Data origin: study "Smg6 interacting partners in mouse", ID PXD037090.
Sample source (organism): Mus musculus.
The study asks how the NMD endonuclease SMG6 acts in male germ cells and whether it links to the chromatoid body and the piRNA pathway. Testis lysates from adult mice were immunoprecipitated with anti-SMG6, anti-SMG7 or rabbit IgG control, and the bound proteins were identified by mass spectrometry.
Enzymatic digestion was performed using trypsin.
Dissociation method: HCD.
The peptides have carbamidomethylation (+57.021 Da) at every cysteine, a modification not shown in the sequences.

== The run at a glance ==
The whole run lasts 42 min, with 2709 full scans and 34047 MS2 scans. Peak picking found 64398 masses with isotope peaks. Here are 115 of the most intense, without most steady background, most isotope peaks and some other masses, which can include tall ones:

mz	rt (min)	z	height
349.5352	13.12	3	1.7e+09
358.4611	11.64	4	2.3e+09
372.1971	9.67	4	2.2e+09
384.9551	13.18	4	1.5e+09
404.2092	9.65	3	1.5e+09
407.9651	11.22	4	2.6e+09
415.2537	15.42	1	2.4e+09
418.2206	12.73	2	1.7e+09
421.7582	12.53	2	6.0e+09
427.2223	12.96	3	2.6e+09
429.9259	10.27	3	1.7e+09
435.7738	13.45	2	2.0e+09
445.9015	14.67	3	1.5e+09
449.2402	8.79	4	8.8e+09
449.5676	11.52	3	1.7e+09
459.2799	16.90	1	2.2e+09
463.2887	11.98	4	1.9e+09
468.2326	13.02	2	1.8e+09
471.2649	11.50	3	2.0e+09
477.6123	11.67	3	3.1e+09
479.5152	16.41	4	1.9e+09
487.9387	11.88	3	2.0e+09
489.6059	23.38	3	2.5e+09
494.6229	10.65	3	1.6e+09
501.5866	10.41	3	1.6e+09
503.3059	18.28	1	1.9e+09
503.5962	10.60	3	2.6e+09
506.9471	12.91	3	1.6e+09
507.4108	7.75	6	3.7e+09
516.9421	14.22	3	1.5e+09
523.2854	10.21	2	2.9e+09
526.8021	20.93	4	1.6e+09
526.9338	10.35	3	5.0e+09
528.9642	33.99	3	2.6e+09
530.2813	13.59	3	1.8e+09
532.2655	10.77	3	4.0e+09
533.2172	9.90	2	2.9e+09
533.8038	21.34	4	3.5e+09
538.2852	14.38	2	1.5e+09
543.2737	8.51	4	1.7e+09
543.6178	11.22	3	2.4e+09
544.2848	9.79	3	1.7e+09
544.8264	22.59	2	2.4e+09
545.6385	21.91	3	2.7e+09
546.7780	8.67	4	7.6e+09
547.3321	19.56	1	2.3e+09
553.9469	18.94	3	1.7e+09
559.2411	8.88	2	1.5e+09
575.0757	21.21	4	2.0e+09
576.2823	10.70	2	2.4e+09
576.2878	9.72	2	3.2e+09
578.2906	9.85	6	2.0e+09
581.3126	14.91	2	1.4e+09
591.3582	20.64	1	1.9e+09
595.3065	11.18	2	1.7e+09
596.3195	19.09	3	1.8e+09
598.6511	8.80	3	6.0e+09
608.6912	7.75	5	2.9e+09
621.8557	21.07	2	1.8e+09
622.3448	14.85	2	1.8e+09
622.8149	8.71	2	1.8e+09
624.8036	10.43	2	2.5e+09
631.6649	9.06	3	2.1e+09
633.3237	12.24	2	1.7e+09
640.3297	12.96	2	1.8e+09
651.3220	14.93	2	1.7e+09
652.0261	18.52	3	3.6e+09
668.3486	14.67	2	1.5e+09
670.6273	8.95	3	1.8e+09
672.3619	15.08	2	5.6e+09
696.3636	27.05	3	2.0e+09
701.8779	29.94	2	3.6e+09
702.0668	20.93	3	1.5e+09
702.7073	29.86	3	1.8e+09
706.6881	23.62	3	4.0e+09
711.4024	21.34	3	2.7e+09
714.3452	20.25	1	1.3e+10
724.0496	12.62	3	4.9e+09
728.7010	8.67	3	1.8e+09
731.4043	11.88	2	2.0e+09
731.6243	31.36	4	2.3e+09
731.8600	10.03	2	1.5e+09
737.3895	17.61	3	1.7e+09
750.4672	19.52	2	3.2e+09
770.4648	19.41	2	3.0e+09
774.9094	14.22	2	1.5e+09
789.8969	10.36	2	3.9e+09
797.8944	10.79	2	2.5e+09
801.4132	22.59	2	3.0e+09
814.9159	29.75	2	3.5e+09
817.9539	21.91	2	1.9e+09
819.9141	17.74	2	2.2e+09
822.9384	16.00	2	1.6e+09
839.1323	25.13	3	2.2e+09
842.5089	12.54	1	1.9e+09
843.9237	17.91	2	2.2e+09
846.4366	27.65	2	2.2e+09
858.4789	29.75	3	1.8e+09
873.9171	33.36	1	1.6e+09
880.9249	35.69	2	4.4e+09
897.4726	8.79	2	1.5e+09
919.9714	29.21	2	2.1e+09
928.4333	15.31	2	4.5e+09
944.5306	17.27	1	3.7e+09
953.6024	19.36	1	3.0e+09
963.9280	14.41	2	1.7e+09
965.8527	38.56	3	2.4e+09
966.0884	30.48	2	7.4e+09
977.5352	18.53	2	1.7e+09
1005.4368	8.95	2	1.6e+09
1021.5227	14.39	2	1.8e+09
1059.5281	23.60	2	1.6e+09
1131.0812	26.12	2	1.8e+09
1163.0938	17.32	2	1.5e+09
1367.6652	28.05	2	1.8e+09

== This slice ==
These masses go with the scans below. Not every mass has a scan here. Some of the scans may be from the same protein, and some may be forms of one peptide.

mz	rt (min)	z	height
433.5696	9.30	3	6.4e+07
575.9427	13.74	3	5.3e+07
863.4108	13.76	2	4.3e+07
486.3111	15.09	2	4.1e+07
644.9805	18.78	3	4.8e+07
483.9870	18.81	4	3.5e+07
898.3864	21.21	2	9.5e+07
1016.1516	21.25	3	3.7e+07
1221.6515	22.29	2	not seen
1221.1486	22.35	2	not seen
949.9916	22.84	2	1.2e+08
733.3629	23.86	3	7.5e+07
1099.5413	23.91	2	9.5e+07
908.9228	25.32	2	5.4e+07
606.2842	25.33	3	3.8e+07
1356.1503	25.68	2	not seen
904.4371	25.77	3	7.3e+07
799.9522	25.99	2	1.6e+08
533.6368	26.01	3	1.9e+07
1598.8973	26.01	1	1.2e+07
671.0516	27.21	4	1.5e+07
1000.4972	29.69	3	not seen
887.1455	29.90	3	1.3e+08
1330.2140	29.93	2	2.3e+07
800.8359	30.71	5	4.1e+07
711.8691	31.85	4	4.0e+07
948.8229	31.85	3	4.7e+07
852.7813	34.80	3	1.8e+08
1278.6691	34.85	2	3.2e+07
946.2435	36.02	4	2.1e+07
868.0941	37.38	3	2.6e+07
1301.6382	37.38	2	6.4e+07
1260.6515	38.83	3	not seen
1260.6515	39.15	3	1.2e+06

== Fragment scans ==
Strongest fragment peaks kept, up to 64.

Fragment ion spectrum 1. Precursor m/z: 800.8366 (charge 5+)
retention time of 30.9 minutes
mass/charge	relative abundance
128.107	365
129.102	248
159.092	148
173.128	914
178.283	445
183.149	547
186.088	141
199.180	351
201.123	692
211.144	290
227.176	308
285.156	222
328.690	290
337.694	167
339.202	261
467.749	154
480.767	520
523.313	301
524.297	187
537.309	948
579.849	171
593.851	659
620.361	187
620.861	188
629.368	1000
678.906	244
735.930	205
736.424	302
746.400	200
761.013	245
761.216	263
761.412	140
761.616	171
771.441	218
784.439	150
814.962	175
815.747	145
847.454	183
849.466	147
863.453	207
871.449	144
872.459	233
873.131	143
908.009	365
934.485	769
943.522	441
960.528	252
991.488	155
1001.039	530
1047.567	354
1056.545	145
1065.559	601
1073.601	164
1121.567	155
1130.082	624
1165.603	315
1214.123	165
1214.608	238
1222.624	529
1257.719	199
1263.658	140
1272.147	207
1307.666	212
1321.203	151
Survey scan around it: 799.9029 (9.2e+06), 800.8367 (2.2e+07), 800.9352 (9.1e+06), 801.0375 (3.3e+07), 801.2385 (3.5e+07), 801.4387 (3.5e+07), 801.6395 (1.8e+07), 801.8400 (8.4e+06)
Candidate peptides:
#1 VTPIQTVHVGQLLAVNAEEDAWLRAQIISTDENKIK (highly likely)
Annotated peaks:
746.40 y6
847.45 y7
934.49 y8
467.75 y8^2
1047.57 y9
814.96 y14^2
908.01 y15^2
943.52 y16^2
1001.04 y17^2
1065.56 y18^2
1130.08 y19^2
1165.60 y20^2
1222.62 y21^2
1272.15 y22^2
1307.67 y23^2
201.12 b2
1321.20 b24^2
129.10 y1-H2O
1056.55 y18-H2O^2
1121.57 y19-NH3^2
1214.12 y21-NH3^2
1263.66 y22-NH3^2
173.13 a2
183.15 internal PI-CO
186.09 internal GQ
199.18 internal LL-CO
211.14 internal PI
227.18 internal LL
285.16 internal VGQ
339.20 internal PIQ
159.09 imm W

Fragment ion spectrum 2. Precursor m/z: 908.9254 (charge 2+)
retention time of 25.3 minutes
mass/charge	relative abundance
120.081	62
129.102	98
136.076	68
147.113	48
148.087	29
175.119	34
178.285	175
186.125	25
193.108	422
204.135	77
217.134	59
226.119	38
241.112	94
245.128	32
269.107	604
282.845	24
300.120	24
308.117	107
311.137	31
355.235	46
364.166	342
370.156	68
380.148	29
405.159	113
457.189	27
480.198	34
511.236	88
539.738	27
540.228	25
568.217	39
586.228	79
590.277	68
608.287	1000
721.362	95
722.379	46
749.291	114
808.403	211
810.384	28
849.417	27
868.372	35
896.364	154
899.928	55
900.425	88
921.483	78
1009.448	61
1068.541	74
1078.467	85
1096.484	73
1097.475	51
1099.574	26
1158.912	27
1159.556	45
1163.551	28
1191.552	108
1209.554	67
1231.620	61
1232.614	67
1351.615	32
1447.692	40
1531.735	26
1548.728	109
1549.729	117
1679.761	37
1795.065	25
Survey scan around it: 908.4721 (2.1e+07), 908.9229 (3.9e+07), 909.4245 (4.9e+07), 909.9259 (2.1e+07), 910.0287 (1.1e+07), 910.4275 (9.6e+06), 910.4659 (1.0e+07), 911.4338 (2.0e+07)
Candidate peptides:
#1 HMTSEYFISLPFCGK (almost certain)
Annotated peaks:
147.11 y1
204.14 y2
364.17 y3
511.24 y4
608.29 y5
721.36 y6
808.40 y7
921.48 y8
1068.54 y9
1231.62 y10
1447.69 y12
1548.73 y13
1679.76 y14
269.11 b2
370.16 b3
457.19 b4
586.23 b5
749.29 b6
896.36 b7
1009.45 b8
1096.48 b9
1209.55 b10
129.10 y1-H2O
186.13 y2-H2O
1531.74 y13-NH3
568.22 b5-H2O
1078.47 b9-H2O
539.74 b9-H2O^2
1191.55 b10-H2O
241.11 a2
868.37 a7
899.93 parent-H2O^2
217.13 internal PF-CO
245.13 internal PF
311.14 internal YF
380.15 internal SEY
405.16 internal PFC
120.08 imm F
136.08 imm Y
900.43 parent-H2O^2 iso1
1232.61 y10 iso1
1549.73 y13 iso1

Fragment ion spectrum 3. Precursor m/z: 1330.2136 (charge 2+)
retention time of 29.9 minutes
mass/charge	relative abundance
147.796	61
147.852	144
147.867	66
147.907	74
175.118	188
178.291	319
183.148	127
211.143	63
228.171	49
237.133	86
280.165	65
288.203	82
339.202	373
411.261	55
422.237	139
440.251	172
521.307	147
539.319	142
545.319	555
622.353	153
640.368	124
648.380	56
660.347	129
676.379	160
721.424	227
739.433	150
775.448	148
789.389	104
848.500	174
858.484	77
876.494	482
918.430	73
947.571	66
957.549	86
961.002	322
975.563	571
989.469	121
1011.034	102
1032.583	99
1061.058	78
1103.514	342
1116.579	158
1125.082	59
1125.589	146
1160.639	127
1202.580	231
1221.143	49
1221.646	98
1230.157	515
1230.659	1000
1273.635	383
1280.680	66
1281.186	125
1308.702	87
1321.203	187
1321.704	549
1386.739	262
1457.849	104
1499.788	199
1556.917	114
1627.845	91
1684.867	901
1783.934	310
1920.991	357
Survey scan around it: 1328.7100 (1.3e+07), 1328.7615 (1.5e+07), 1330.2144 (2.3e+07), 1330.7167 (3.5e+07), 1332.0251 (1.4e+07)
Candidate peptides:
#1 VTPIQTVHVGQLLAVNAEEDAWLR (almost certain)
Annotated peaks:
175.12 y1
288.20 y2
545.32 y4
660.35 y5
789.39 y6
918.43 y7
989.47 y8
1103.51 y9
1202.58 y10
1499.79 y13
1627.85 y14
1684.87 y15
1783.93 y16
1920.99 y17
961.00 y17^2
1061.06 y19^2
1125.08 y20^2
1230.16 y22^2
1280.68 y23^2
411.26 b4
539.32 b5
640.37 b6
739.43 b7
876.49 b8
975.56 b9
1032.58 b10
1160.64 b11
1457.85 b14
1556.92 b15
1116.58 y20-NH3^2
1221.14 y22-H2O^2
1221.65 y22-NH3^2
280.17 b3-H2O
521.31 b5-H2O
622.35 b6-H2O
721.42 b7-H2O
858.48 b8-H2O
957.55 b9-H2O
848.50 a8
947.57 a9
1321.20 parent-H2O^2
1321.70 parent-NH3^2
183.15 internal PI-CO
211.14 internal PI
237.13 internal VH
339.20 internal PIQ
440.25 internal TPIQ
676.38 internal PIQTVH
1125.59 y20^2 iso1
1230.66 y22^2 iso1
1281.19 y23^2 iso1

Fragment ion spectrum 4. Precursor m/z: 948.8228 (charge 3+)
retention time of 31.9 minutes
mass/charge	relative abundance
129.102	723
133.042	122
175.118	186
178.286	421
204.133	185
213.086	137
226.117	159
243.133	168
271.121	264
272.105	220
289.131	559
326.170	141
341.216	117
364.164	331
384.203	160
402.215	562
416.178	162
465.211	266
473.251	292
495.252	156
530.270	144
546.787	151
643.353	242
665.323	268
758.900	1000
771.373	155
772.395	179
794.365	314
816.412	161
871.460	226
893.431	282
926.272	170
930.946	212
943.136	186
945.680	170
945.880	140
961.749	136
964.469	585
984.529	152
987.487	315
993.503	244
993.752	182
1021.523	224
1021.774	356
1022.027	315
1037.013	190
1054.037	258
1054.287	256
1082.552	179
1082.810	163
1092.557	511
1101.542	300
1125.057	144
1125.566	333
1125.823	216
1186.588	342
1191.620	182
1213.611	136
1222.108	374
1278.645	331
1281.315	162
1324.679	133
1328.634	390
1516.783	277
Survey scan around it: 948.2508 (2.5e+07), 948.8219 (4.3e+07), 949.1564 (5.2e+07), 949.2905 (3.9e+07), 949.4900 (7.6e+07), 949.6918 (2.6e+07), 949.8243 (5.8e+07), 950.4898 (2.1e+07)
Candidate peptides:
#1 CKLAGLEVLNDDPDLVKAVESLTCGK (almost certain)
Annotated peaks:
204.13 y2
364.16 y3
465.21 y4
665.32 y6
794.37 y7
893.43 y8
964.47 y9
1092.56 y10
546.79 y10^2
1191.62 y11
1516.78 y14
758.90 y14^2
816.41 y15^2
930.95 y17^2
987.49 y18^2
1037.01 y19^2
1101.54 y20^2
1186.59 y22^2
1222.11 y23^2
1278.65 y24^2
289.13 b2
402.22 b3
473.25 b4
530.27 b5
643.35 b6
772.40 b7
871.46 b8
1213.61 b11
1328.63 b12
129.10 y1-H2O
271.12 b2-H2O
272.11 b2-NH3
384.20 b3-H2O
1125.06 b21-H2O^2
1125.57 b21-NH3^2
133.04 a1
943.14 parent-NH3^3
213.09 internal DP
243.13 internal LE
326.17 internal PDL

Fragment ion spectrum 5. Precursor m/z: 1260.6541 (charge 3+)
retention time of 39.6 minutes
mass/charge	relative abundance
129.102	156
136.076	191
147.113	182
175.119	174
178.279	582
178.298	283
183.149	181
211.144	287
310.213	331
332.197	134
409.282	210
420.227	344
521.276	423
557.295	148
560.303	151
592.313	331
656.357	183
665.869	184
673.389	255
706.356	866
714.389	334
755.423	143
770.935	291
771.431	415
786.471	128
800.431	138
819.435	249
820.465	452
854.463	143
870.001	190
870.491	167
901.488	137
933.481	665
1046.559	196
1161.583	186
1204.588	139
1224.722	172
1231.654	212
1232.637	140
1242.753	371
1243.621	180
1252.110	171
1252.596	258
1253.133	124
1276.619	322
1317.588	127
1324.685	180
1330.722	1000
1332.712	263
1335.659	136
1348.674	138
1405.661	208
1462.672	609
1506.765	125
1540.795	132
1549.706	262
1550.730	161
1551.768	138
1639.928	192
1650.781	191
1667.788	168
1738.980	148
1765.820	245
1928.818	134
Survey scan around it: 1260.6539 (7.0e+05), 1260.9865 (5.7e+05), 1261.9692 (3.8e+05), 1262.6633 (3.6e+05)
Candidate peptides:
#1 IFAVEILDKSDVPLVVLYDTSGEDDININATCLK (almost certain)
Annotated peaks:
147.11 y1
420.23 y3
521.28 y4
592.31 y5
706.36 y6
819.44 y7
933.48 y8
1046.56 y9
1161.58 y10
1276.62 y11
1405.66 y12
1462.67 y13
1549.71 y14
1650.78 y15
1765.82 y16
1928.82 y17
332.20 b3
560.30 b5
673.39 b6
786.47 b7
901.49 b8
1231.65 b11
1330.72 b12
665.87 b12^2
714.39 b13^2
770.94 b14^2
1639.93 b15
820.47 b15^2
1738.98 b16
870.00 b16^2
129.10 y1-H2O
183.15 internal PL-CO
211.14 internal PL
310.21 internal VPL
409.28 internal VPLV
136.08 imm Y
771.43 b14^2 iso1

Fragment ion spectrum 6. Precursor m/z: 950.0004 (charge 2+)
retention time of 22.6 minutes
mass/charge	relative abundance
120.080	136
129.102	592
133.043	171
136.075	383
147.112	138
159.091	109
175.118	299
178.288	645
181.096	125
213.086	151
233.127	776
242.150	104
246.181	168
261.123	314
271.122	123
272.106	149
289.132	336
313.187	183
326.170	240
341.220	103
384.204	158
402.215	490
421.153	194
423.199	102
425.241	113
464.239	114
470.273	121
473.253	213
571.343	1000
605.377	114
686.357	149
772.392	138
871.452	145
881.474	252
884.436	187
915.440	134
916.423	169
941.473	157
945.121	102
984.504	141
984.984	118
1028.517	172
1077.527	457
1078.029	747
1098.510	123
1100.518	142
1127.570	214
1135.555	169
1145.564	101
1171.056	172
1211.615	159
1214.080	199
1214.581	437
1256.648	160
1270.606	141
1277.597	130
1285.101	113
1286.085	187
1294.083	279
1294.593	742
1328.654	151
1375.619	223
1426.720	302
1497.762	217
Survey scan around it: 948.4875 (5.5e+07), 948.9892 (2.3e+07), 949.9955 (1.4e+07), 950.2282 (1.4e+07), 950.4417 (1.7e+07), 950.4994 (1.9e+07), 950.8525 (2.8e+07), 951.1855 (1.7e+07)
Relative to scan 4, this peptide measures about 945.46 Da lighter. Recurring here: that scan's b2, b3, b4, b7 and b12.
Candidate peptides:
#1 CKLAGLEVLNDDPDLVK (almost certain)
Annotated peaks:
147.11 y1
246.18 y2
571.34 y5
915.44 y8
1028.52 y9
1256.65 y11
1426.72 y13
1497.76 y14
289.13 b2
402.22 b3
473.25 b4
772.39 b7
1328.65 b12
129.10 y1-H2O
271.12 b2-H2O
272.11 b2-NH3
384.20 b3-H2O
133.04 a1
941.47 parent-NH3^2
242.15 internal LAG
326.17 internal PDL
425.24 internal PDLV

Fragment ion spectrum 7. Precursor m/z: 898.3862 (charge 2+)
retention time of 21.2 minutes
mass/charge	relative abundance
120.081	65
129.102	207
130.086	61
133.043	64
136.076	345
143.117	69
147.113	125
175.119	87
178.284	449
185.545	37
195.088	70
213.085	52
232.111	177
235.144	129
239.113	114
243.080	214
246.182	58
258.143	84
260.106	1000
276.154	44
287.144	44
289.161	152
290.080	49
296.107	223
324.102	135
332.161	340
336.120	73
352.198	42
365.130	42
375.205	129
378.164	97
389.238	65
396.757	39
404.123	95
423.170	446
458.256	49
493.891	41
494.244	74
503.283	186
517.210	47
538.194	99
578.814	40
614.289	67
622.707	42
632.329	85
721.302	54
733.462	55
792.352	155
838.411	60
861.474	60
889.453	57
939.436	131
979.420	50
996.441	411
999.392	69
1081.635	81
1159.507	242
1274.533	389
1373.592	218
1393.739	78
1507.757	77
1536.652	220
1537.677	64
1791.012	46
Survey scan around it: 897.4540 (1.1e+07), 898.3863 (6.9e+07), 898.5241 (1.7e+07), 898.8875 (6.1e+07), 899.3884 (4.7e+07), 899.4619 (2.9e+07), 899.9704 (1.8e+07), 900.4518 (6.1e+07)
Candidate peptides:
#1 VCYVDYGFCENIEK (almost certain)
Annotated peaks:
147.11 y1
276.15 y2
389.24 y3
503.28 y4
632.33 y5
792.35 y6
939.44 y7
996.44 y8
1159.51 y9
1274.53 y10
1373.59 y11
1536.65 y12
260.11 b2
423.17 b3
129.10 y1-H2O
130.09 y1-NH3
258.14 y2-H2O
979.42 y8-NH3
232.11 a2
290.08 internal CE
296.11 internal CY-CO
324.10 internal CY
336.12 internal DYG
365.13 internal GFC
378.16 internal YVD
404.12 internal CEN
517.21 internal CENI
538.19 internal CYVD
120.08 imm F
133.04 imm C(cam)
136.08 imm Y

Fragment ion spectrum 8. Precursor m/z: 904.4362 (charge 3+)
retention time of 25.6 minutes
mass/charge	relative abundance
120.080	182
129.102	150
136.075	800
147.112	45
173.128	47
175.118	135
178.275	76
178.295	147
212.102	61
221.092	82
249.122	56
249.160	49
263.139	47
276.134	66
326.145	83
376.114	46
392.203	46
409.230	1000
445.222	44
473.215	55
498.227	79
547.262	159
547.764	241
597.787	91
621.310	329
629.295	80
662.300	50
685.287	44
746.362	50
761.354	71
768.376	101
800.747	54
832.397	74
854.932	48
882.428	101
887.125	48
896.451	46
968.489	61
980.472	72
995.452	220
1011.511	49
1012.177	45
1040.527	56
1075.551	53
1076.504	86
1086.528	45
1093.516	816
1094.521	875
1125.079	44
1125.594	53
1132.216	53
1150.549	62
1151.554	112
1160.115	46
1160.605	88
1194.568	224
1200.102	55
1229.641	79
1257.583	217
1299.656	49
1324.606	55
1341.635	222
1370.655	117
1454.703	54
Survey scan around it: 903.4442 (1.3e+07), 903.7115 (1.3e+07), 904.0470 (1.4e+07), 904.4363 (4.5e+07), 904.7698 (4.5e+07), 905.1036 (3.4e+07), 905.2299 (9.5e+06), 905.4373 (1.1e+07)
Candidate peptides:
#1 MDETKGVAYVYLFTPNNFPDPHR (almost certain)
Annotated peaks:
175.12 y1
409.23 y3
621.31 y5
768.38 y6
882.43 y7
1093.52 y9
547.26 y9^2
1194.57 y10
597.79 y10^2
1341.64 y11
1454.70 y12
376.11 b3
761.35 b7
832.40 b8
995.45 b9
498.23 b9^2
1094.52 b10
547.76 b10^2
1257.58 b11
629.30 b11^2
1370.66 b12
392.20 y3-NH3
1324.61 y11-NH3
1076.50 b10-H2O
212.10 internal PN
249.12 internal FT
263.14 internal YV
326.15 internal PNN
473.22 internal PNNF
120.08 imm F
136.08 imm Y

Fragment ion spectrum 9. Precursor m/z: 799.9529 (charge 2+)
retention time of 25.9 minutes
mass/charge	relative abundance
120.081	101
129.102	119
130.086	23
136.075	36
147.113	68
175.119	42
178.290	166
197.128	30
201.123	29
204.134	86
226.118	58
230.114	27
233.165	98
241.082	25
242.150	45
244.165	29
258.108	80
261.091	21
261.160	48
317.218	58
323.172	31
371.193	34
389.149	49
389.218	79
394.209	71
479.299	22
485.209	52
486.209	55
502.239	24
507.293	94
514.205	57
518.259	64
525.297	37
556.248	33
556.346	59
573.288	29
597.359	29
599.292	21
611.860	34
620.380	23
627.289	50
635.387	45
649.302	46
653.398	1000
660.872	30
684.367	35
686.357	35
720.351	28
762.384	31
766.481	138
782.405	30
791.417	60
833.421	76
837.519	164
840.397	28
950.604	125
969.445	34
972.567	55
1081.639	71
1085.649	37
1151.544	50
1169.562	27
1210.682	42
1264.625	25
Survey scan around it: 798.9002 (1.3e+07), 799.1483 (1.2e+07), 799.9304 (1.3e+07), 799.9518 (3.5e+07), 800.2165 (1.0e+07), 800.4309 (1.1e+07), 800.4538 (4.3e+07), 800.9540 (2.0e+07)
Candidate peptides:
#1 FLQEMLAIPPQAIK (almost certain)
Annotated peaks:
147.11 y1
556.35 y5
653.40 y6
766.48 y7
837.52 y8
950.60 y9
1081.64 y10
1210.68 y11
261.16 b2
389.22 b3
518.26 b4
649.30 b5
762.38 b6
833.42 b7
129.10 y1-H2O
130.09 y1-NH3
660.87 y12-H2O^2
233.17 a2
226.12 internal PQ
230.11 internal QE-CO
242.15 internal LQ
258.11 internal QE
261.09 internal EM
323.17 internal PPQ
371.19 internal LQE
389.15 internal QEM
394.21 internal PPQA
507.29 internal PPQAI
120.08 imm F

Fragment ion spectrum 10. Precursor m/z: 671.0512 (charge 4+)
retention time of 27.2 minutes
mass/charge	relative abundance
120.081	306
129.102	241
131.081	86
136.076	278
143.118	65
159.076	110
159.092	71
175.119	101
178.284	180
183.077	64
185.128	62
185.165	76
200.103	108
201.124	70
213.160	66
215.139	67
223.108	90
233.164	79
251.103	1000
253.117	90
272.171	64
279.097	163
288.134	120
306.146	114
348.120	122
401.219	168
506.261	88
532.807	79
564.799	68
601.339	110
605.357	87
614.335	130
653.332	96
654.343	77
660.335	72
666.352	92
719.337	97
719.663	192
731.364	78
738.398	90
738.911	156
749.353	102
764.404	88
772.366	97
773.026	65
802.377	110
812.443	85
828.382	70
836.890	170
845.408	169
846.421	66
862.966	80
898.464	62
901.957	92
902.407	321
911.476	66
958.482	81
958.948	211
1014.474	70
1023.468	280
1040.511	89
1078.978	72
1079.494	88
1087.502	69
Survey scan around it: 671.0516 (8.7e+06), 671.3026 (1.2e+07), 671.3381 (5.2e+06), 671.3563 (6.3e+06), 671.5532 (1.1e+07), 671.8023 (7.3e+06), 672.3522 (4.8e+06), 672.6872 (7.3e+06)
Candidate peptides:
#1 DYSAAQELMEDEMKEFYSKNPR (almost certain)
Annotated peaks:
175.12 y1
272.17 y2
601.34 y5
764.40 y6
911.48 y7
1040.51 y8
772.37 y12^2
836.89 y13^2
902.41 y14^2
958.95 y15^2
1023.47 y16^2
1087.50 y17^2
279.10 b2
828.38 y13-NH3^2
1014.47 y16-H2O^2
1078.98 y17-NH3^2
348.12 b3-H2O
251.10 a2
131.08 internal SA-CO
159.08 internal SA
200.10 internal AQ
120.08 imm F
136.08 imm Y

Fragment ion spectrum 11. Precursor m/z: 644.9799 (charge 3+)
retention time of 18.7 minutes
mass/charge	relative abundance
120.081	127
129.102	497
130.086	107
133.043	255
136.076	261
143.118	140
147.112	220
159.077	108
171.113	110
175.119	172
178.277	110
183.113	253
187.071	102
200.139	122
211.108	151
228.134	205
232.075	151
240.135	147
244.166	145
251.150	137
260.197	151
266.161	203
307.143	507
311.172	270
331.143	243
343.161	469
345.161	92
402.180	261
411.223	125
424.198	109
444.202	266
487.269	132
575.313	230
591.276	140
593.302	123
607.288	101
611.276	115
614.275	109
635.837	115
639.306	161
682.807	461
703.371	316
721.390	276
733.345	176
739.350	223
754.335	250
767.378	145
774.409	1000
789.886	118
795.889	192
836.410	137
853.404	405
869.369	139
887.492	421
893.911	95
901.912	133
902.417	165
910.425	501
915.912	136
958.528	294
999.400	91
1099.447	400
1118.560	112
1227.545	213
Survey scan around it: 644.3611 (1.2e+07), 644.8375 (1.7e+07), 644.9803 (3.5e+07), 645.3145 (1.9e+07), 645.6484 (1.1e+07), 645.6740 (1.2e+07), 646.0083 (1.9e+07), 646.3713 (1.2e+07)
Candidate peptides:
#1 LNDLLHKTEDYFHCK (almost certain)
Annotated peaks:
147.11 y1
307.14 y2
444.20 y3
591.28 y4
754.34 y5
869.37 y6
1099.45 y8
1227.55 y9
614.28 y9^2
682.81 y10^2
739.35 y11^2
795.89 y12^2
853.40 y13^2
910.43 y14^2
607.29 y14^3
228.13 b2
343.16 b3
893.91 b14^2
129.10 y1-H2O
130.09 y1-NH3
901.91 y14-NH3^2
211.11 b2-NH3
200.14 a2
639.31 parent-NH3^3
251.15 internal LH
266.16 internal HK
120.08 imm F
133.04 imm C(cam)
136.08 imm Y
902.42 y14-NH3^2 iso1
Probable second peptide in the scan: GLCAIAQAESLR, 2+, precursor 644.84. Ions: b2 171.11, y1 175.12, b3 331.14, b4 402.18, y5 575.31, y6 703.37, y7 774.41, y8 887.49, y9 958.53, y10 1118.56

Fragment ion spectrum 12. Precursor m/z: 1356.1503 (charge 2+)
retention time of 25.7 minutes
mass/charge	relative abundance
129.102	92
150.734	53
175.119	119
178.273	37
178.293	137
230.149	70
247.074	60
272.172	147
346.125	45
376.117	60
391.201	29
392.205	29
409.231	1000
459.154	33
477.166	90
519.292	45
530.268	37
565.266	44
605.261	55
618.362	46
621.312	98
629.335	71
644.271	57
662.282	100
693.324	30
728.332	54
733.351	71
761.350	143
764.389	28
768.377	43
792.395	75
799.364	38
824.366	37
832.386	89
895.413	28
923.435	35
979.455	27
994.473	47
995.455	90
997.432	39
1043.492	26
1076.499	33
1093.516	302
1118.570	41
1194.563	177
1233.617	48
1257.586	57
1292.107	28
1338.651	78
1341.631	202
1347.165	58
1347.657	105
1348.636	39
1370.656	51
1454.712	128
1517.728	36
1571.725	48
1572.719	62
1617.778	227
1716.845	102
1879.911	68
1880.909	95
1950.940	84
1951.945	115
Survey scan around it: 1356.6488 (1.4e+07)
Same neutral mass as scan 8, at another charge and at about the same time. The peaks in common include that scan's y1, y3, y5, y6, y9, y10, y11 and y12.
Candidate peptides:
#1 MDETKGVAYVYLFTPNNFPDPHR (almost certain)
Annotated peaks:
175.12 y1
409.23 y3
621.31 y5
768.38 y6
1093.52 y9
1194.56 y10
1341.63 y11
1454.71 y12
1617.78 y13
1716.85 y14
1879.91 y15
1950.94 y16
247.07 b2
376.12 b3
477.17 b4
605.26 b5
662.28 b6
761.35 b7
832.39 b8
995.46 b9
1257.59 b11
1370.66 b12
1517.73 b13
392.21 y3-NH3
459.15 b4-H2O
644.27 b6-H2O
1076.50 b10-H2O
733.35 a7
230.15 internal TK
346.13 internal DET
1880.91 y15 iso1
1951.95 y16 iso1

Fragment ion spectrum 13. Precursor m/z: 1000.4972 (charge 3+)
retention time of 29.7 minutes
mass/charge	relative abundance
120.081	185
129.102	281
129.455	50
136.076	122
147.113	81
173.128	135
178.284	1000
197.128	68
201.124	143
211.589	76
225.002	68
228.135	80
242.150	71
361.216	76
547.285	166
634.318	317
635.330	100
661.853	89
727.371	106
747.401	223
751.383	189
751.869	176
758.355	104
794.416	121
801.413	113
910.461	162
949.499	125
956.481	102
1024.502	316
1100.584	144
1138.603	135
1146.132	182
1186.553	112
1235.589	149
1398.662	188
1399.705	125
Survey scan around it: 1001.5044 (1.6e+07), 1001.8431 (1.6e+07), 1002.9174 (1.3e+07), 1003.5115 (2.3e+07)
Candidate peptides:
#1 FPEDALKNLASLSDVCTINYISGNTQK via the M+1 peak (more likely than not)
#2 FPEDALKN[Deamidated]LASLSDVCTINYISGNTQK (less likely)
Annotated peaks for the first candidate:
147.11 y1
547.29 y5
634.32 y6
747.40 y7
910.46 y8
1024.50 y9
1398.66 y12
801.41 b7
751.38 b14^2
129.10 y1-H2O
120.08 imm F
136.08 imm Y

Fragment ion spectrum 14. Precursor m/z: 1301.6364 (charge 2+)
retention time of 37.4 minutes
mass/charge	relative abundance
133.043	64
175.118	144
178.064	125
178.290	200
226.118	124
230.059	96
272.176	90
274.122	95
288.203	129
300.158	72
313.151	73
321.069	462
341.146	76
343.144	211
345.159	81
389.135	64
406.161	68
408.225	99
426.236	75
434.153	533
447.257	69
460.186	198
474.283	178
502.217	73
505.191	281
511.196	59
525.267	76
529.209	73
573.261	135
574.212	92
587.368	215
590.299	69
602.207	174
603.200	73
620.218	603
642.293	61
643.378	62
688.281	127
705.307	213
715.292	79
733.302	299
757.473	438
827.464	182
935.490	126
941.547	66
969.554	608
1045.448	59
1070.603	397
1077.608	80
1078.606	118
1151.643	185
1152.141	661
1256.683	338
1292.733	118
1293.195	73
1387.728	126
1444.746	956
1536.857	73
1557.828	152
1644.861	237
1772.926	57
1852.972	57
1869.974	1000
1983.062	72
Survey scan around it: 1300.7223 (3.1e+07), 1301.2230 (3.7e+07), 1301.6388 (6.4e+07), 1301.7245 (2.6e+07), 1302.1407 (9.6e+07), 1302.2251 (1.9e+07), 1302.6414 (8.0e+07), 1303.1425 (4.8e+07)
Candidate peptides:
#1 CCLADLPQSIGMWTPDAVLWLR (almost certain)
Annotated peaks:
175.12 y1
288.20 y2
474.28 y3
587.37 y4
757.47 y6
969.55 y8
1070.60 y9
1256.68 y10
1387.73 y11
1444.75 y12
1557.83 y13
1644.86 y14
1772.93 y15
1869.97 y16
935.49 y16^2
1983.06 y17
321.07 b2
434.15 b3
505.19 b4
620.22 b5
733.30 b6
1045.45 b9
602.21 b5-H2O
715.29 b6-H2O
133.04 a1
406.16 a3
705.31 a6
226.12 internal PQ
274.12 internal CL
300.16 internal LAD
313.15 internal PQS
345.16 internal CLA
426.24 internal LPQS
460.19 internal CLAD
Probable second peptide in the scan: WLPAGDALLQMITIHLPSPVTAQK, 2+, precursor 1300.72. Ions: y4 447.26, y6 643.38, y8 827.46, y10 1077.61

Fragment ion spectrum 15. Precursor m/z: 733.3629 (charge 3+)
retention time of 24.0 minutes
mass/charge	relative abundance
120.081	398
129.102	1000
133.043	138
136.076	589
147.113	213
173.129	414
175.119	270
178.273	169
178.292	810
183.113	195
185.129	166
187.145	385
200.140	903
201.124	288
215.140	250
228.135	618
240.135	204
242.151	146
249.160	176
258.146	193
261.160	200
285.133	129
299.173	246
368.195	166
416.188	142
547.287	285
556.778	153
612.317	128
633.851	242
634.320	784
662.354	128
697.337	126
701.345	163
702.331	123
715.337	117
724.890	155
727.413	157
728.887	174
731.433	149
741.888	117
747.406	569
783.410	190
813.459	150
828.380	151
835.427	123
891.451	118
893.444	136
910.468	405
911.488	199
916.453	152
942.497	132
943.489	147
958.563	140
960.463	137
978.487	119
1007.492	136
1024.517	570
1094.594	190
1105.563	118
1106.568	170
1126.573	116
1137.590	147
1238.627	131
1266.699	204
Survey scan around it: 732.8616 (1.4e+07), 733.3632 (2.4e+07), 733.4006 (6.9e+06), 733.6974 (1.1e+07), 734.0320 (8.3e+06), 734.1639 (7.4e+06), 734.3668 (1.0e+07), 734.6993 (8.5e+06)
Candidate peptides:
#1 NLASLSDVCTINYISGNTQK (almost certain)
Annotated peaks:
147.11 y1
547.29 y5
634.32 y6
747.41 y7
910.47 y8
1024.52 y9
1137.59 y10
1238.63 y11
228.14 b2
299.17 b3
701.35 b7
960.46 b9
129.10 y1-H2O
258.15 y2-NH3
893.44 y8-NH3
1007.49 y9-NH3
368.20 b4-H2O
200.14 a2
133.04 imm C(cam)
136.08 imm Y

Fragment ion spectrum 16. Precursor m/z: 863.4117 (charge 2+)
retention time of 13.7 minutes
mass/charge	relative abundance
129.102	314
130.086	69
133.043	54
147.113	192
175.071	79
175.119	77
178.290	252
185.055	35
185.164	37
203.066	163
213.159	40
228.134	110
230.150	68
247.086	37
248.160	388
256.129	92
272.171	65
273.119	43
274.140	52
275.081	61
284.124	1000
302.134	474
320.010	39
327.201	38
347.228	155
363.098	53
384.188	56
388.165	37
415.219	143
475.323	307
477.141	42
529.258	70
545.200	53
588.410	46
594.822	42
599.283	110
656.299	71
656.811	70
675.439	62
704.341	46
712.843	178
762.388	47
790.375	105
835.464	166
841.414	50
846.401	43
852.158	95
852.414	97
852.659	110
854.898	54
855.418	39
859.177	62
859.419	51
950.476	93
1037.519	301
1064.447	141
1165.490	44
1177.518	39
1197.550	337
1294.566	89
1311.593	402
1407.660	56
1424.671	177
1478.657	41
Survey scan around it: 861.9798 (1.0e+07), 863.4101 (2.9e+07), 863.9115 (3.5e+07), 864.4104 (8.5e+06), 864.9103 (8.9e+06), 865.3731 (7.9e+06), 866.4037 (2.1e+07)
Candidate peptides:
#1 DSVLNCSDCSIKVTK (almost certain)
Annotated peaks:
147.11 y1
248.16 y2
347.23 y3
475.32 y4
588.41 y5
675.44 y6
835.46 y7
1037.52 y9
1197.55 y10
599.28 y10^2
1311.59 y11
656.30 y11^2
1424.67 y12
712.84 y12^2
762.39 y13^2
203.07 b2
302.13 b3
415.22 b4
529.26 b5
1478.66 b13
129.10 y1-H2O
130.09 y1-NH3
230.15 y2-H2O
1294.57 y11-NH3
1407.66 y12-NH3
704.34 y12-NH3^2
185.06 b2-H2O
284.12 b3-H2O
175.07 a2
274.14 a3
854.90 parent-NH3^2
185.16 internal VL-CO
213.16 internal VL
228.13 internal LN
247.09 internal NC-CO
275.08 internal NC
327.20 internal VLN
363.10 internal CSD
388.17 internal LNC
477.14 internal NCSD
133.04 imm C(cam)

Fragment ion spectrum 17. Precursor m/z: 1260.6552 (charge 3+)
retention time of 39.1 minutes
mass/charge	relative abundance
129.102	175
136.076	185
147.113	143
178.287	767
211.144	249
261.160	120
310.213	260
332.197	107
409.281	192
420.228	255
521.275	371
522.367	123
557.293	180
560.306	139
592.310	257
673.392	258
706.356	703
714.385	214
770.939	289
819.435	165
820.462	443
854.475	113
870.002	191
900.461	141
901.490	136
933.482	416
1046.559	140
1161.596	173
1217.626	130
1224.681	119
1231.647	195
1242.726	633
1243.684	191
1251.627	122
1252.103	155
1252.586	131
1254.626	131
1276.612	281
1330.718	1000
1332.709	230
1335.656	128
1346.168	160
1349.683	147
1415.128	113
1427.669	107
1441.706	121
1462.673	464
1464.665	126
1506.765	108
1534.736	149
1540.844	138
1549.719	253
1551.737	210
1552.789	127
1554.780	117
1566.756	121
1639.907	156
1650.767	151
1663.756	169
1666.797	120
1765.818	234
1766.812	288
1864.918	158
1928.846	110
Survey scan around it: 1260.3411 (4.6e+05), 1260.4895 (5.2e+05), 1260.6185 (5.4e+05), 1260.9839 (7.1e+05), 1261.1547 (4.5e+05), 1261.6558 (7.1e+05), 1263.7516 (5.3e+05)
The same precursor as scan 5. Shared peaks include that scan's y9, y10, y11, y13, y14, y15, y16 and y17.
Candidate peptides:
#1 IFAVEILDKSDVPLVVLYDTSGEDDININATCLK (highly likely)
Annotated peaks:
147.11 y1
420.23 y3
521.28 y4
592.31 y5
706.36 y6
819.44 y7
933.48 y8
1046.56 y9
1161.60 y10
1276.61 y11
1462.67 y13
1549.72 y14
1650.77 y15
1765.82 y16
1928.85 y17
261.16 b2
332.20 b3
560.31 b5
673.39 b6
901.49 b8
1231.65 b11
1330.72 b12
714.39 b13^2
1540.84 b14
770.94 b14^2
1639.91 b15
820.46 b15^2
870.00 b16^2
129.10 y1-H2O
1666.80 y30-NH3^2
1254.63 parent-H2O^3
211.14 internal PL
310.21 internal VPL
409.28 internal VPLV
522.37 internal PLVVL
136.08 imm Y
1766.81 y16 iso1

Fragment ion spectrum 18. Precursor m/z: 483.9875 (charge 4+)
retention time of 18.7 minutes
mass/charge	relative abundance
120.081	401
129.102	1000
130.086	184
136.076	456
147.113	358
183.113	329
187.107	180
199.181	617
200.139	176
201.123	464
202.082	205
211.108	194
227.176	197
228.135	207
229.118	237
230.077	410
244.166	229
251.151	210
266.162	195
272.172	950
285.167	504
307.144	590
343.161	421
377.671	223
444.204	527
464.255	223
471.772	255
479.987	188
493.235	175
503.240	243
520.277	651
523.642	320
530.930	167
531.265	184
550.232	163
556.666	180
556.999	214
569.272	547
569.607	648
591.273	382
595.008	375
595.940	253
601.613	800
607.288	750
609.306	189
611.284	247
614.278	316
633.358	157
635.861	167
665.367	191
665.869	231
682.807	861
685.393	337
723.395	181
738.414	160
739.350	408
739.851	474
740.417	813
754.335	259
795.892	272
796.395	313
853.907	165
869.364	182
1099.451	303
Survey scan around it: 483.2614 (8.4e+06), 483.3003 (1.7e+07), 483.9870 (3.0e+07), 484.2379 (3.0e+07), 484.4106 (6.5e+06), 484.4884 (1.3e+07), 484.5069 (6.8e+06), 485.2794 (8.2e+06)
Same neutral mass as scan 11, at another charge and at about the same time. The peaks in common include that scan's y5, y6, y8, y9^2, y10^2, y11^2, y12^2 and y14^3.
Candidate peptides:
#1 LNDLLHKTEDYFHCK (almost certain)
Annotated peaks:
147.11 y1
307.14 y2
444.20 y3
591.27 y4
754.34 y5
377.67 y5^2
869.36 y6
1099.45 y8
550.23 y8^2
614.28 y9^2
682.81 y10^2
739.35 y11^2
493.24 y11^3
795.89 y12^2
530.93 y12^3
569.27 y13^3
607.29 y14^3
228.14 b2
343.16 b3
129.10 y1-H2O
130.09 y1-NH3
211.11 b2-NH3
200.14 a2
120.08 imm F
136.08 imm Y
531.27 y12^3 iso1
569.61 y13^3 iso1
739.85 y11^2 iso1
796.40 y12^2 iso1

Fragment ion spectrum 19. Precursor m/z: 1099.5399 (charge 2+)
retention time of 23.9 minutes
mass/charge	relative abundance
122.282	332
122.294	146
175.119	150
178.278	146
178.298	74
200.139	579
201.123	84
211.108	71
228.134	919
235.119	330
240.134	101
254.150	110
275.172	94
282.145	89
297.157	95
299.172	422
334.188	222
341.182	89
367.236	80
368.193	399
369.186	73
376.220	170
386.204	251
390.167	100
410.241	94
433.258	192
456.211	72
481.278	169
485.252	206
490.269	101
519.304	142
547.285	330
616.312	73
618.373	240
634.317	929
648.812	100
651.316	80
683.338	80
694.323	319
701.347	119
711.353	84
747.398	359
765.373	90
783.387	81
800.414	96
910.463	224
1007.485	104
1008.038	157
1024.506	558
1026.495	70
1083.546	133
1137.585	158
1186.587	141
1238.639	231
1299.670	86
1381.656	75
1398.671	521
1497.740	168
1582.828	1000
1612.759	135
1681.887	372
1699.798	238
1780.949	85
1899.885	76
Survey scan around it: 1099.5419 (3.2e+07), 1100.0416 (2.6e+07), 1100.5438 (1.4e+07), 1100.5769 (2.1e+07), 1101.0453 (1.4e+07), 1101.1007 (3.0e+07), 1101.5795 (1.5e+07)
The same neutral mass as scan 15, at another charge and at about the same time. Shared peaks include scan 15's b7, y5, y6, y7, y8, y9, y10 and y11.
Candidate peptides:
#1 NLASLSDVCTINYISGNTQK (almost certain)
Annotated peaks:
275.17 y2
376.22 y3
547.29 y5
634.32 y6
747.40 y7
910.46 y8
1024.51 y9
1137.59 y10
1238.64 y11
1398.67 y12
1497.74 y13
1612.76 y14
1699.80 y15
228.13 b2
299.17 b3
386.20 b4
701.35 b7
800.41 b8
616.31 y6-H2O
1007.49 y9-NH3
211.11 b2-NH3
282.15 b3-NH3
368.19 b4-H2O
481.28 b5-H2O
683.34 b7-H2O
783.39 b8-NH3
200.14 a2
201.12 internal SL

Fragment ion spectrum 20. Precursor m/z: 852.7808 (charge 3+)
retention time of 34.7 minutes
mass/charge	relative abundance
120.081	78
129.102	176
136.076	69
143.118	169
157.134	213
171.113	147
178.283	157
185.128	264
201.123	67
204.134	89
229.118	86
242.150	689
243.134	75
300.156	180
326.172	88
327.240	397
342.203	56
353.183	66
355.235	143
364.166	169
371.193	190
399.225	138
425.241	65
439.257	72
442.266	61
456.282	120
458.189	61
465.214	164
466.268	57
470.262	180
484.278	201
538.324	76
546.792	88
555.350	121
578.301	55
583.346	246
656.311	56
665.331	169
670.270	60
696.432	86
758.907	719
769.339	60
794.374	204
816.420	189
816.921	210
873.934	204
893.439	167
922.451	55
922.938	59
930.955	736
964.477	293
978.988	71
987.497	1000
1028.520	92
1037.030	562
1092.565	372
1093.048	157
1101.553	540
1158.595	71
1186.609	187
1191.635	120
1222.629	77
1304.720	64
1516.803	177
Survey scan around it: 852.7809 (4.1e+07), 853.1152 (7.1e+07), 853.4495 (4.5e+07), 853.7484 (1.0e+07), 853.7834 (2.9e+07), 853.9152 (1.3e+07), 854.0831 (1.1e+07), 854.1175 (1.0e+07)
Against scan 4, this peptide measures about 288.13 Da lighter. Recurring here: scan 4's y14, y14^2, y15^2, y17^2, y18^2, y19^2, y20^2 and y22^2. Shifted by that mass: scan 4's b4 to 185.13 (b2 here), b5 to 242.15 (b3 here), b6 to 355.24 (b4 here), b7 to 484.28 (b5 here), b8 to 583.35 (b6 here).
Candidate peptides:
#1 LAGLEVLNDDPDLVKAVESLTCGK (almost certain)
Annotated peaks:
204.13 y2
364.17 y3
465.21 y4
578.30 y5
665.33 y6
794.37 y7
893.44 y8
964.48 y9
1092.57 y10
546.79 y10^2
1191.64 y11
1304.72 y12
1516.80 y14
758.91 y14^2
816.42 y15^2
873.93 y16^2
930.96 y17^2
987.50 y18^2
1037.03 y19^2
1101.55 y20^2
1186.61 y22^2
185.13 b2
242.15 b3
355.24 b4
484.28 b5
583.35 b6
696.43 b7
129.10 y1-H2O
922.45 y17-NH3^2
978.99 y18-NH3^2
1028.52 y19-NH3^2
1093.05 y20-NH3^2
466.27 b5-H2O
157.13 a2
327.24 a4
456.28 a5
555.35 a6
143.12 internal GL-CO
171.11 internal GL
201.12 internal SL
229.12 internal EV
243.13 internal LE
300.16 internal GLE
326.17 internal PDL
342.20 internal LEV
371.19 internal AGLE
399.23 internal GLEV
425.24 internal PDLV
458.19 internal LNDD
816.92 y15^2 iso1

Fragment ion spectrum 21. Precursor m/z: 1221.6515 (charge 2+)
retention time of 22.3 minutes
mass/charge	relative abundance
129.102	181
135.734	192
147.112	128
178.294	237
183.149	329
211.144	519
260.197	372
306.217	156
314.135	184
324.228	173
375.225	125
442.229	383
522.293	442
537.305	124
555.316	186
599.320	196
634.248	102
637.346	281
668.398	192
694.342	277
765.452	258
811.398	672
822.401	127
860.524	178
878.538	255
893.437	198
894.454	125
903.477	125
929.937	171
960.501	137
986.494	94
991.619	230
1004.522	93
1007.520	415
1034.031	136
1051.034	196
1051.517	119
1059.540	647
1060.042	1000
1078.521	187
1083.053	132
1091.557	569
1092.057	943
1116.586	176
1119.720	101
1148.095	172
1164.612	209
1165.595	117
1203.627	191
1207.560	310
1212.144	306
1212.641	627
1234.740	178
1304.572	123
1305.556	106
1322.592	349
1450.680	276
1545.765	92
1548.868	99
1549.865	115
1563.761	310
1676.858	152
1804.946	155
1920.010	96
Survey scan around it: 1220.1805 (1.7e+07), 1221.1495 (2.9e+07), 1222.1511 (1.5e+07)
Candidate peptides:
#1 LPLPTDKILKDEGQAQGDFDIK via the M+1 peak (almost certain)
Annotated peaks:
147.11 y1
260.20 y2
375.23 y3
522.29 y4
694.34 y6
822.40 y7
893.44 y8
1078.52 y10
1207.56 y11
1322.59 y12
1450.68 y13
1563.76 y14
1676.86 y15
1059.54 y19^2
1164.61 y21^2
211.14 b2
324.23 b3
765.45 b7
878.54 b8
991.62 b9
1119.72 b10
1234.74 b11
1548.87 b14
1920.01 b18
960.50 b18^2
1034.03 b19^2
1091.56 b20^2
1148.10 b21^2
129.10 y1-H2O
1304.57 y12-H2O
1305.56 y12-NH3
1545.77 y14-H2O
894.45 y16-NH3^2
1051.03 y19-NH3^2
306.22 b3-H2O
860.52 b8-H2O
1083.05 b20-NH3^2
183.15 a2
1212.14 parent-H2O^2
1212.64 parent-NH3^2
314.14 internal PTD
442.23 internal PTDK
555.32 internal PTDKI
668.40 internal PTDKIL
1060.04 y19^2 iso1
1092.06 b20^2 iso1
1549.87 b14 iso1

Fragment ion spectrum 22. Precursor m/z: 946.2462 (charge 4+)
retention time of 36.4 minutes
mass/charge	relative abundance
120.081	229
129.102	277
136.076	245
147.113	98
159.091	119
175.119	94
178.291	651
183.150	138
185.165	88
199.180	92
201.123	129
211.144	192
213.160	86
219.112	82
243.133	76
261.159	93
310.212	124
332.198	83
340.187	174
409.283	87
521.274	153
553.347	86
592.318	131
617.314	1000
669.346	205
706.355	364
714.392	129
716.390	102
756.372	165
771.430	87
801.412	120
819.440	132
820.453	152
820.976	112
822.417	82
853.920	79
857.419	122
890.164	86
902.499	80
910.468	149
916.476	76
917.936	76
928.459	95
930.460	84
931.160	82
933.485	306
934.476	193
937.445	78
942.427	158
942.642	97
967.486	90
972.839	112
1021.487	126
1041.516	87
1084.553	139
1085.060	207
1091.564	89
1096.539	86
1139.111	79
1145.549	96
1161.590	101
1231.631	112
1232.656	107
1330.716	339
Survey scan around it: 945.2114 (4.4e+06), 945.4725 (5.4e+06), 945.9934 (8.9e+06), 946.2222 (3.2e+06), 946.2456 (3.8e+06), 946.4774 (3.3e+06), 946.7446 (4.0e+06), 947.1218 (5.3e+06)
Candidate peptides:
#1 IFAVEILDKSDVPLVVLYDTSGEDDININATCLK via the M+2 peak (highly likely)
Annotated peaks:
147.11 y1
521.27 y4
592.32 y5
706.36 y6
819.44 y7
933.49 y8
1161.59 y10
1021.49 y18^2
261.16 b2
332.20 b3
1330.72 b12
714.39 b13^2
820.45 b15^2
129.10 y1-H2O
310.21 internal VPL
409.28 internal VPLV
120.08 imm F
136.08 imm Y

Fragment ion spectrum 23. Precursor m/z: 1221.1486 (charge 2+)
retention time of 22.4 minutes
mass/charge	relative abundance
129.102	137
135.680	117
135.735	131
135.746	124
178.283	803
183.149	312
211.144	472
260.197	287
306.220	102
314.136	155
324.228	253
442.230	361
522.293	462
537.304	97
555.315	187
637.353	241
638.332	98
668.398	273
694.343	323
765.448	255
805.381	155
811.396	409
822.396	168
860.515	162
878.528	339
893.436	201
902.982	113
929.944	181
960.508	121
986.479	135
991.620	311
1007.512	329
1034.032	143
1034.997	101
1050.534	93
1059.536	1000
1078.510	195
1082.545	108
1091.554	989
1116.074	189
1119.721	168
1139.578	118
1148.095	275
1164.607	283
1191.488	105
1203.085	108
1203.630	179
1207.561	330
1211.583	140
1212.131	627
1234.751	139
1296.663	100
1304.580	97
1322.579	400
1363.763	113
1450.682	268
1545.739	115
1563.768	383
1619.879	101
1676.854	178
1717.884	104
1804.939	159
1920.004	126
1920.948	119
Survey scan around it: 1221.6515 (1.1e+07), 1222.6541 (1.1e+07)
Candidate peptides:
#1 LPLPTDKILKDEGQAQGDFDIK (almost certain)
Annotated peaks:
260.20 y2
522.29 y4
694.34 y6
822.40 y7
893.44 y8
1078.51 y10
1207.56 y11
1322.58 y12
1450.68 y13
1563.77 y14
1676.85 y15
1804.94 y16
1059.54 y19^2
1116.07 y20^2
1164.61 y21^2
211.14 b2
324.23 b3
637.35 b6
765.45 b7
878.53 b8
991.62 b9
1119.72 b10
1234.75 b11
1363.76 b12
1619.88 b15
902.98 b17^2
1920.00 b18
960.51 b18^2
1034.03 b19^2
1091.55 b20^2
1148.10 b21^2
129.10 y1-H2O
805.38 y7-NH3
1304.58 y12-H2O
1545.74 y14-H2O
1050.53 y19-H2O^2
306.22 b3-H2O
860.52 b8-H2O
1082.55 b20-H2O^2
1139.58 b21-NH3^2
183.15 a2
1212.13 parent-H2O^2
314.14 internal PTD
442.23 internal PTDK
555.32 internal PTDKI
668.40 internal PTDKIL

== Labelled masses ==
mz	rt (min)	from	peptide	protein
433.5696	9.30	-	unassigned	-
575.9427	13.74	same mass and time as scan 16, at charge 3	DSVLNCSDCSIKVTK	Tdrd7
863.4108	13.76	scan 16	DSVLNCSDCSIKVTK	Tdrd7
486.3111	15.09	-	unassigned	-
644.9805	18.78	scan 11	LNDLLHKTEDYFHCK	Tdrd7
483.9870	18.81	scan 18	LNDLLHKTEDYFHCK	Tdrd7
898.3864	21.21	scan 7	VCYVDYGFCENIEK	Tdrd7
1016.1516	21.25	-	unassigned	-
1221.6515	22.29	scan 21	LPLPTDKILKDEGQAQGDFDIK via the M+1 peak	Tdrd7
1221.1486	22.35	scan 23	LPLPTDKILKDEGQAQGDFDIK	Tdrd7
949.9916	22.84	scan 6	CKLAGLEVLNDDPDLVK	Tdrd7
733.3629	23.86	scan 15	NLASLSDVCTINYISGNTQK	Tdrd7
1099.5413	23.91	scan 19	NLASLSDVCTINYISGNTQK	Tdrd7
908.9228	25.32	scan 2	HMTSEYFISLPFCGK	Tdrd7
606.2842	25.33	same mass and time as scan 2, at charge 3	HMTSEYFISLPFCGK	Tdrd7
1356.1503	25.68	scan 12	MDETKGVAYVYLFTPNNFPDPHR	Tdrd7
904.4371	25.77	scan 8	MDETKGVAYVYLFTPNNFPDPHR	Tdrd7
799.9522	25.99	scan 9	FLQEMLAIPPQAIK	Tdrd7
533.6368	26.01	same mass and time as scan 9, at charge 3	FLQEMLAIPPQAIK	Tdrd7
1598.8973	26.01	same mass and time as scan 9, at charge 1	FLQEMLAIPPQAIK	Tdrd7
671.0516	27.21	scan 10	DYSAAQELMEDEMKEFYSKNPR	Tdrd7
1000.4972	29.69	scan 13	FPEDALKNLASLSDVCTINYISGNTQK via the M+1 peak (uncertain)	Tdrd7
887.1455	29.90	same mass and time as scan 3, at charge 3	VTPIQTVHVGQLLAVNAEEDAWLR	Tdrd7
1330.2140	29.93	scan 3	VTPIQTVHVGQLLAVNAEEDAWLR	Tdrd7
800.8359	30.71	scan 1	VTPIQTVHVGQLLAVNAEEDAWLRAQIISTDENKIK	Tdrd7
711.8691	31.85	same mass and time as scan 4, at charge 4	CKLAGLEVLNDDPDLVKAVESLTCGK	Tdrd7
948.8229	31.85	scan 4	CKLAGLEVLNDDPDLVKAVESLTCGK	Tdrd7
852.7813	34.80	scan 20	LAGLEVLNDDPDLVKAVESLTCGK	Tdrd7
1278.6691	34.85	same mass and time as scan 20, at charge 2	LAGLEVLNDDPDLVKAVESLTCGK	Tdrd7
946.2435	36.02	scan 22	IFAVEILDKSDVPLVVLYDTSGEDDININATCLK via the M+2 peak	Tdrd7
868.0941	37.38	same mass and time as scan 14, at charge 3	CCLADLPQSIGMWTPDAVLWLR	Tdrd7
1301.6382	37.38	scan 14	CCLADLPQSIGMWTPDAVLWLR	Tdrd7
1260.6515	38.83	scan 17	IFAVEILDKSDVPLVVLYDTSGEDDININATCLK	Tdrd7
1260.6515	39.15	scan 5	IFAVEILDKSDVPLVVLYDTSGEDDININATCLK	Tdrd7

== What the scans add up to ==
- Scans 1, 2, 3, 4, 5, 6, 7, 8, 9, 10, 11, 12, 13, 14, 15, 16, 17, 18, 19, 20, 21, 22 and 23: 17 peptides of Tudor domain-containing protein 7 (Tdrd7, Q8K1H1). These scans cover residues 361-387, 394-415, 474-545, 565-624, 667-696 and 745-818 of its 1086 residues.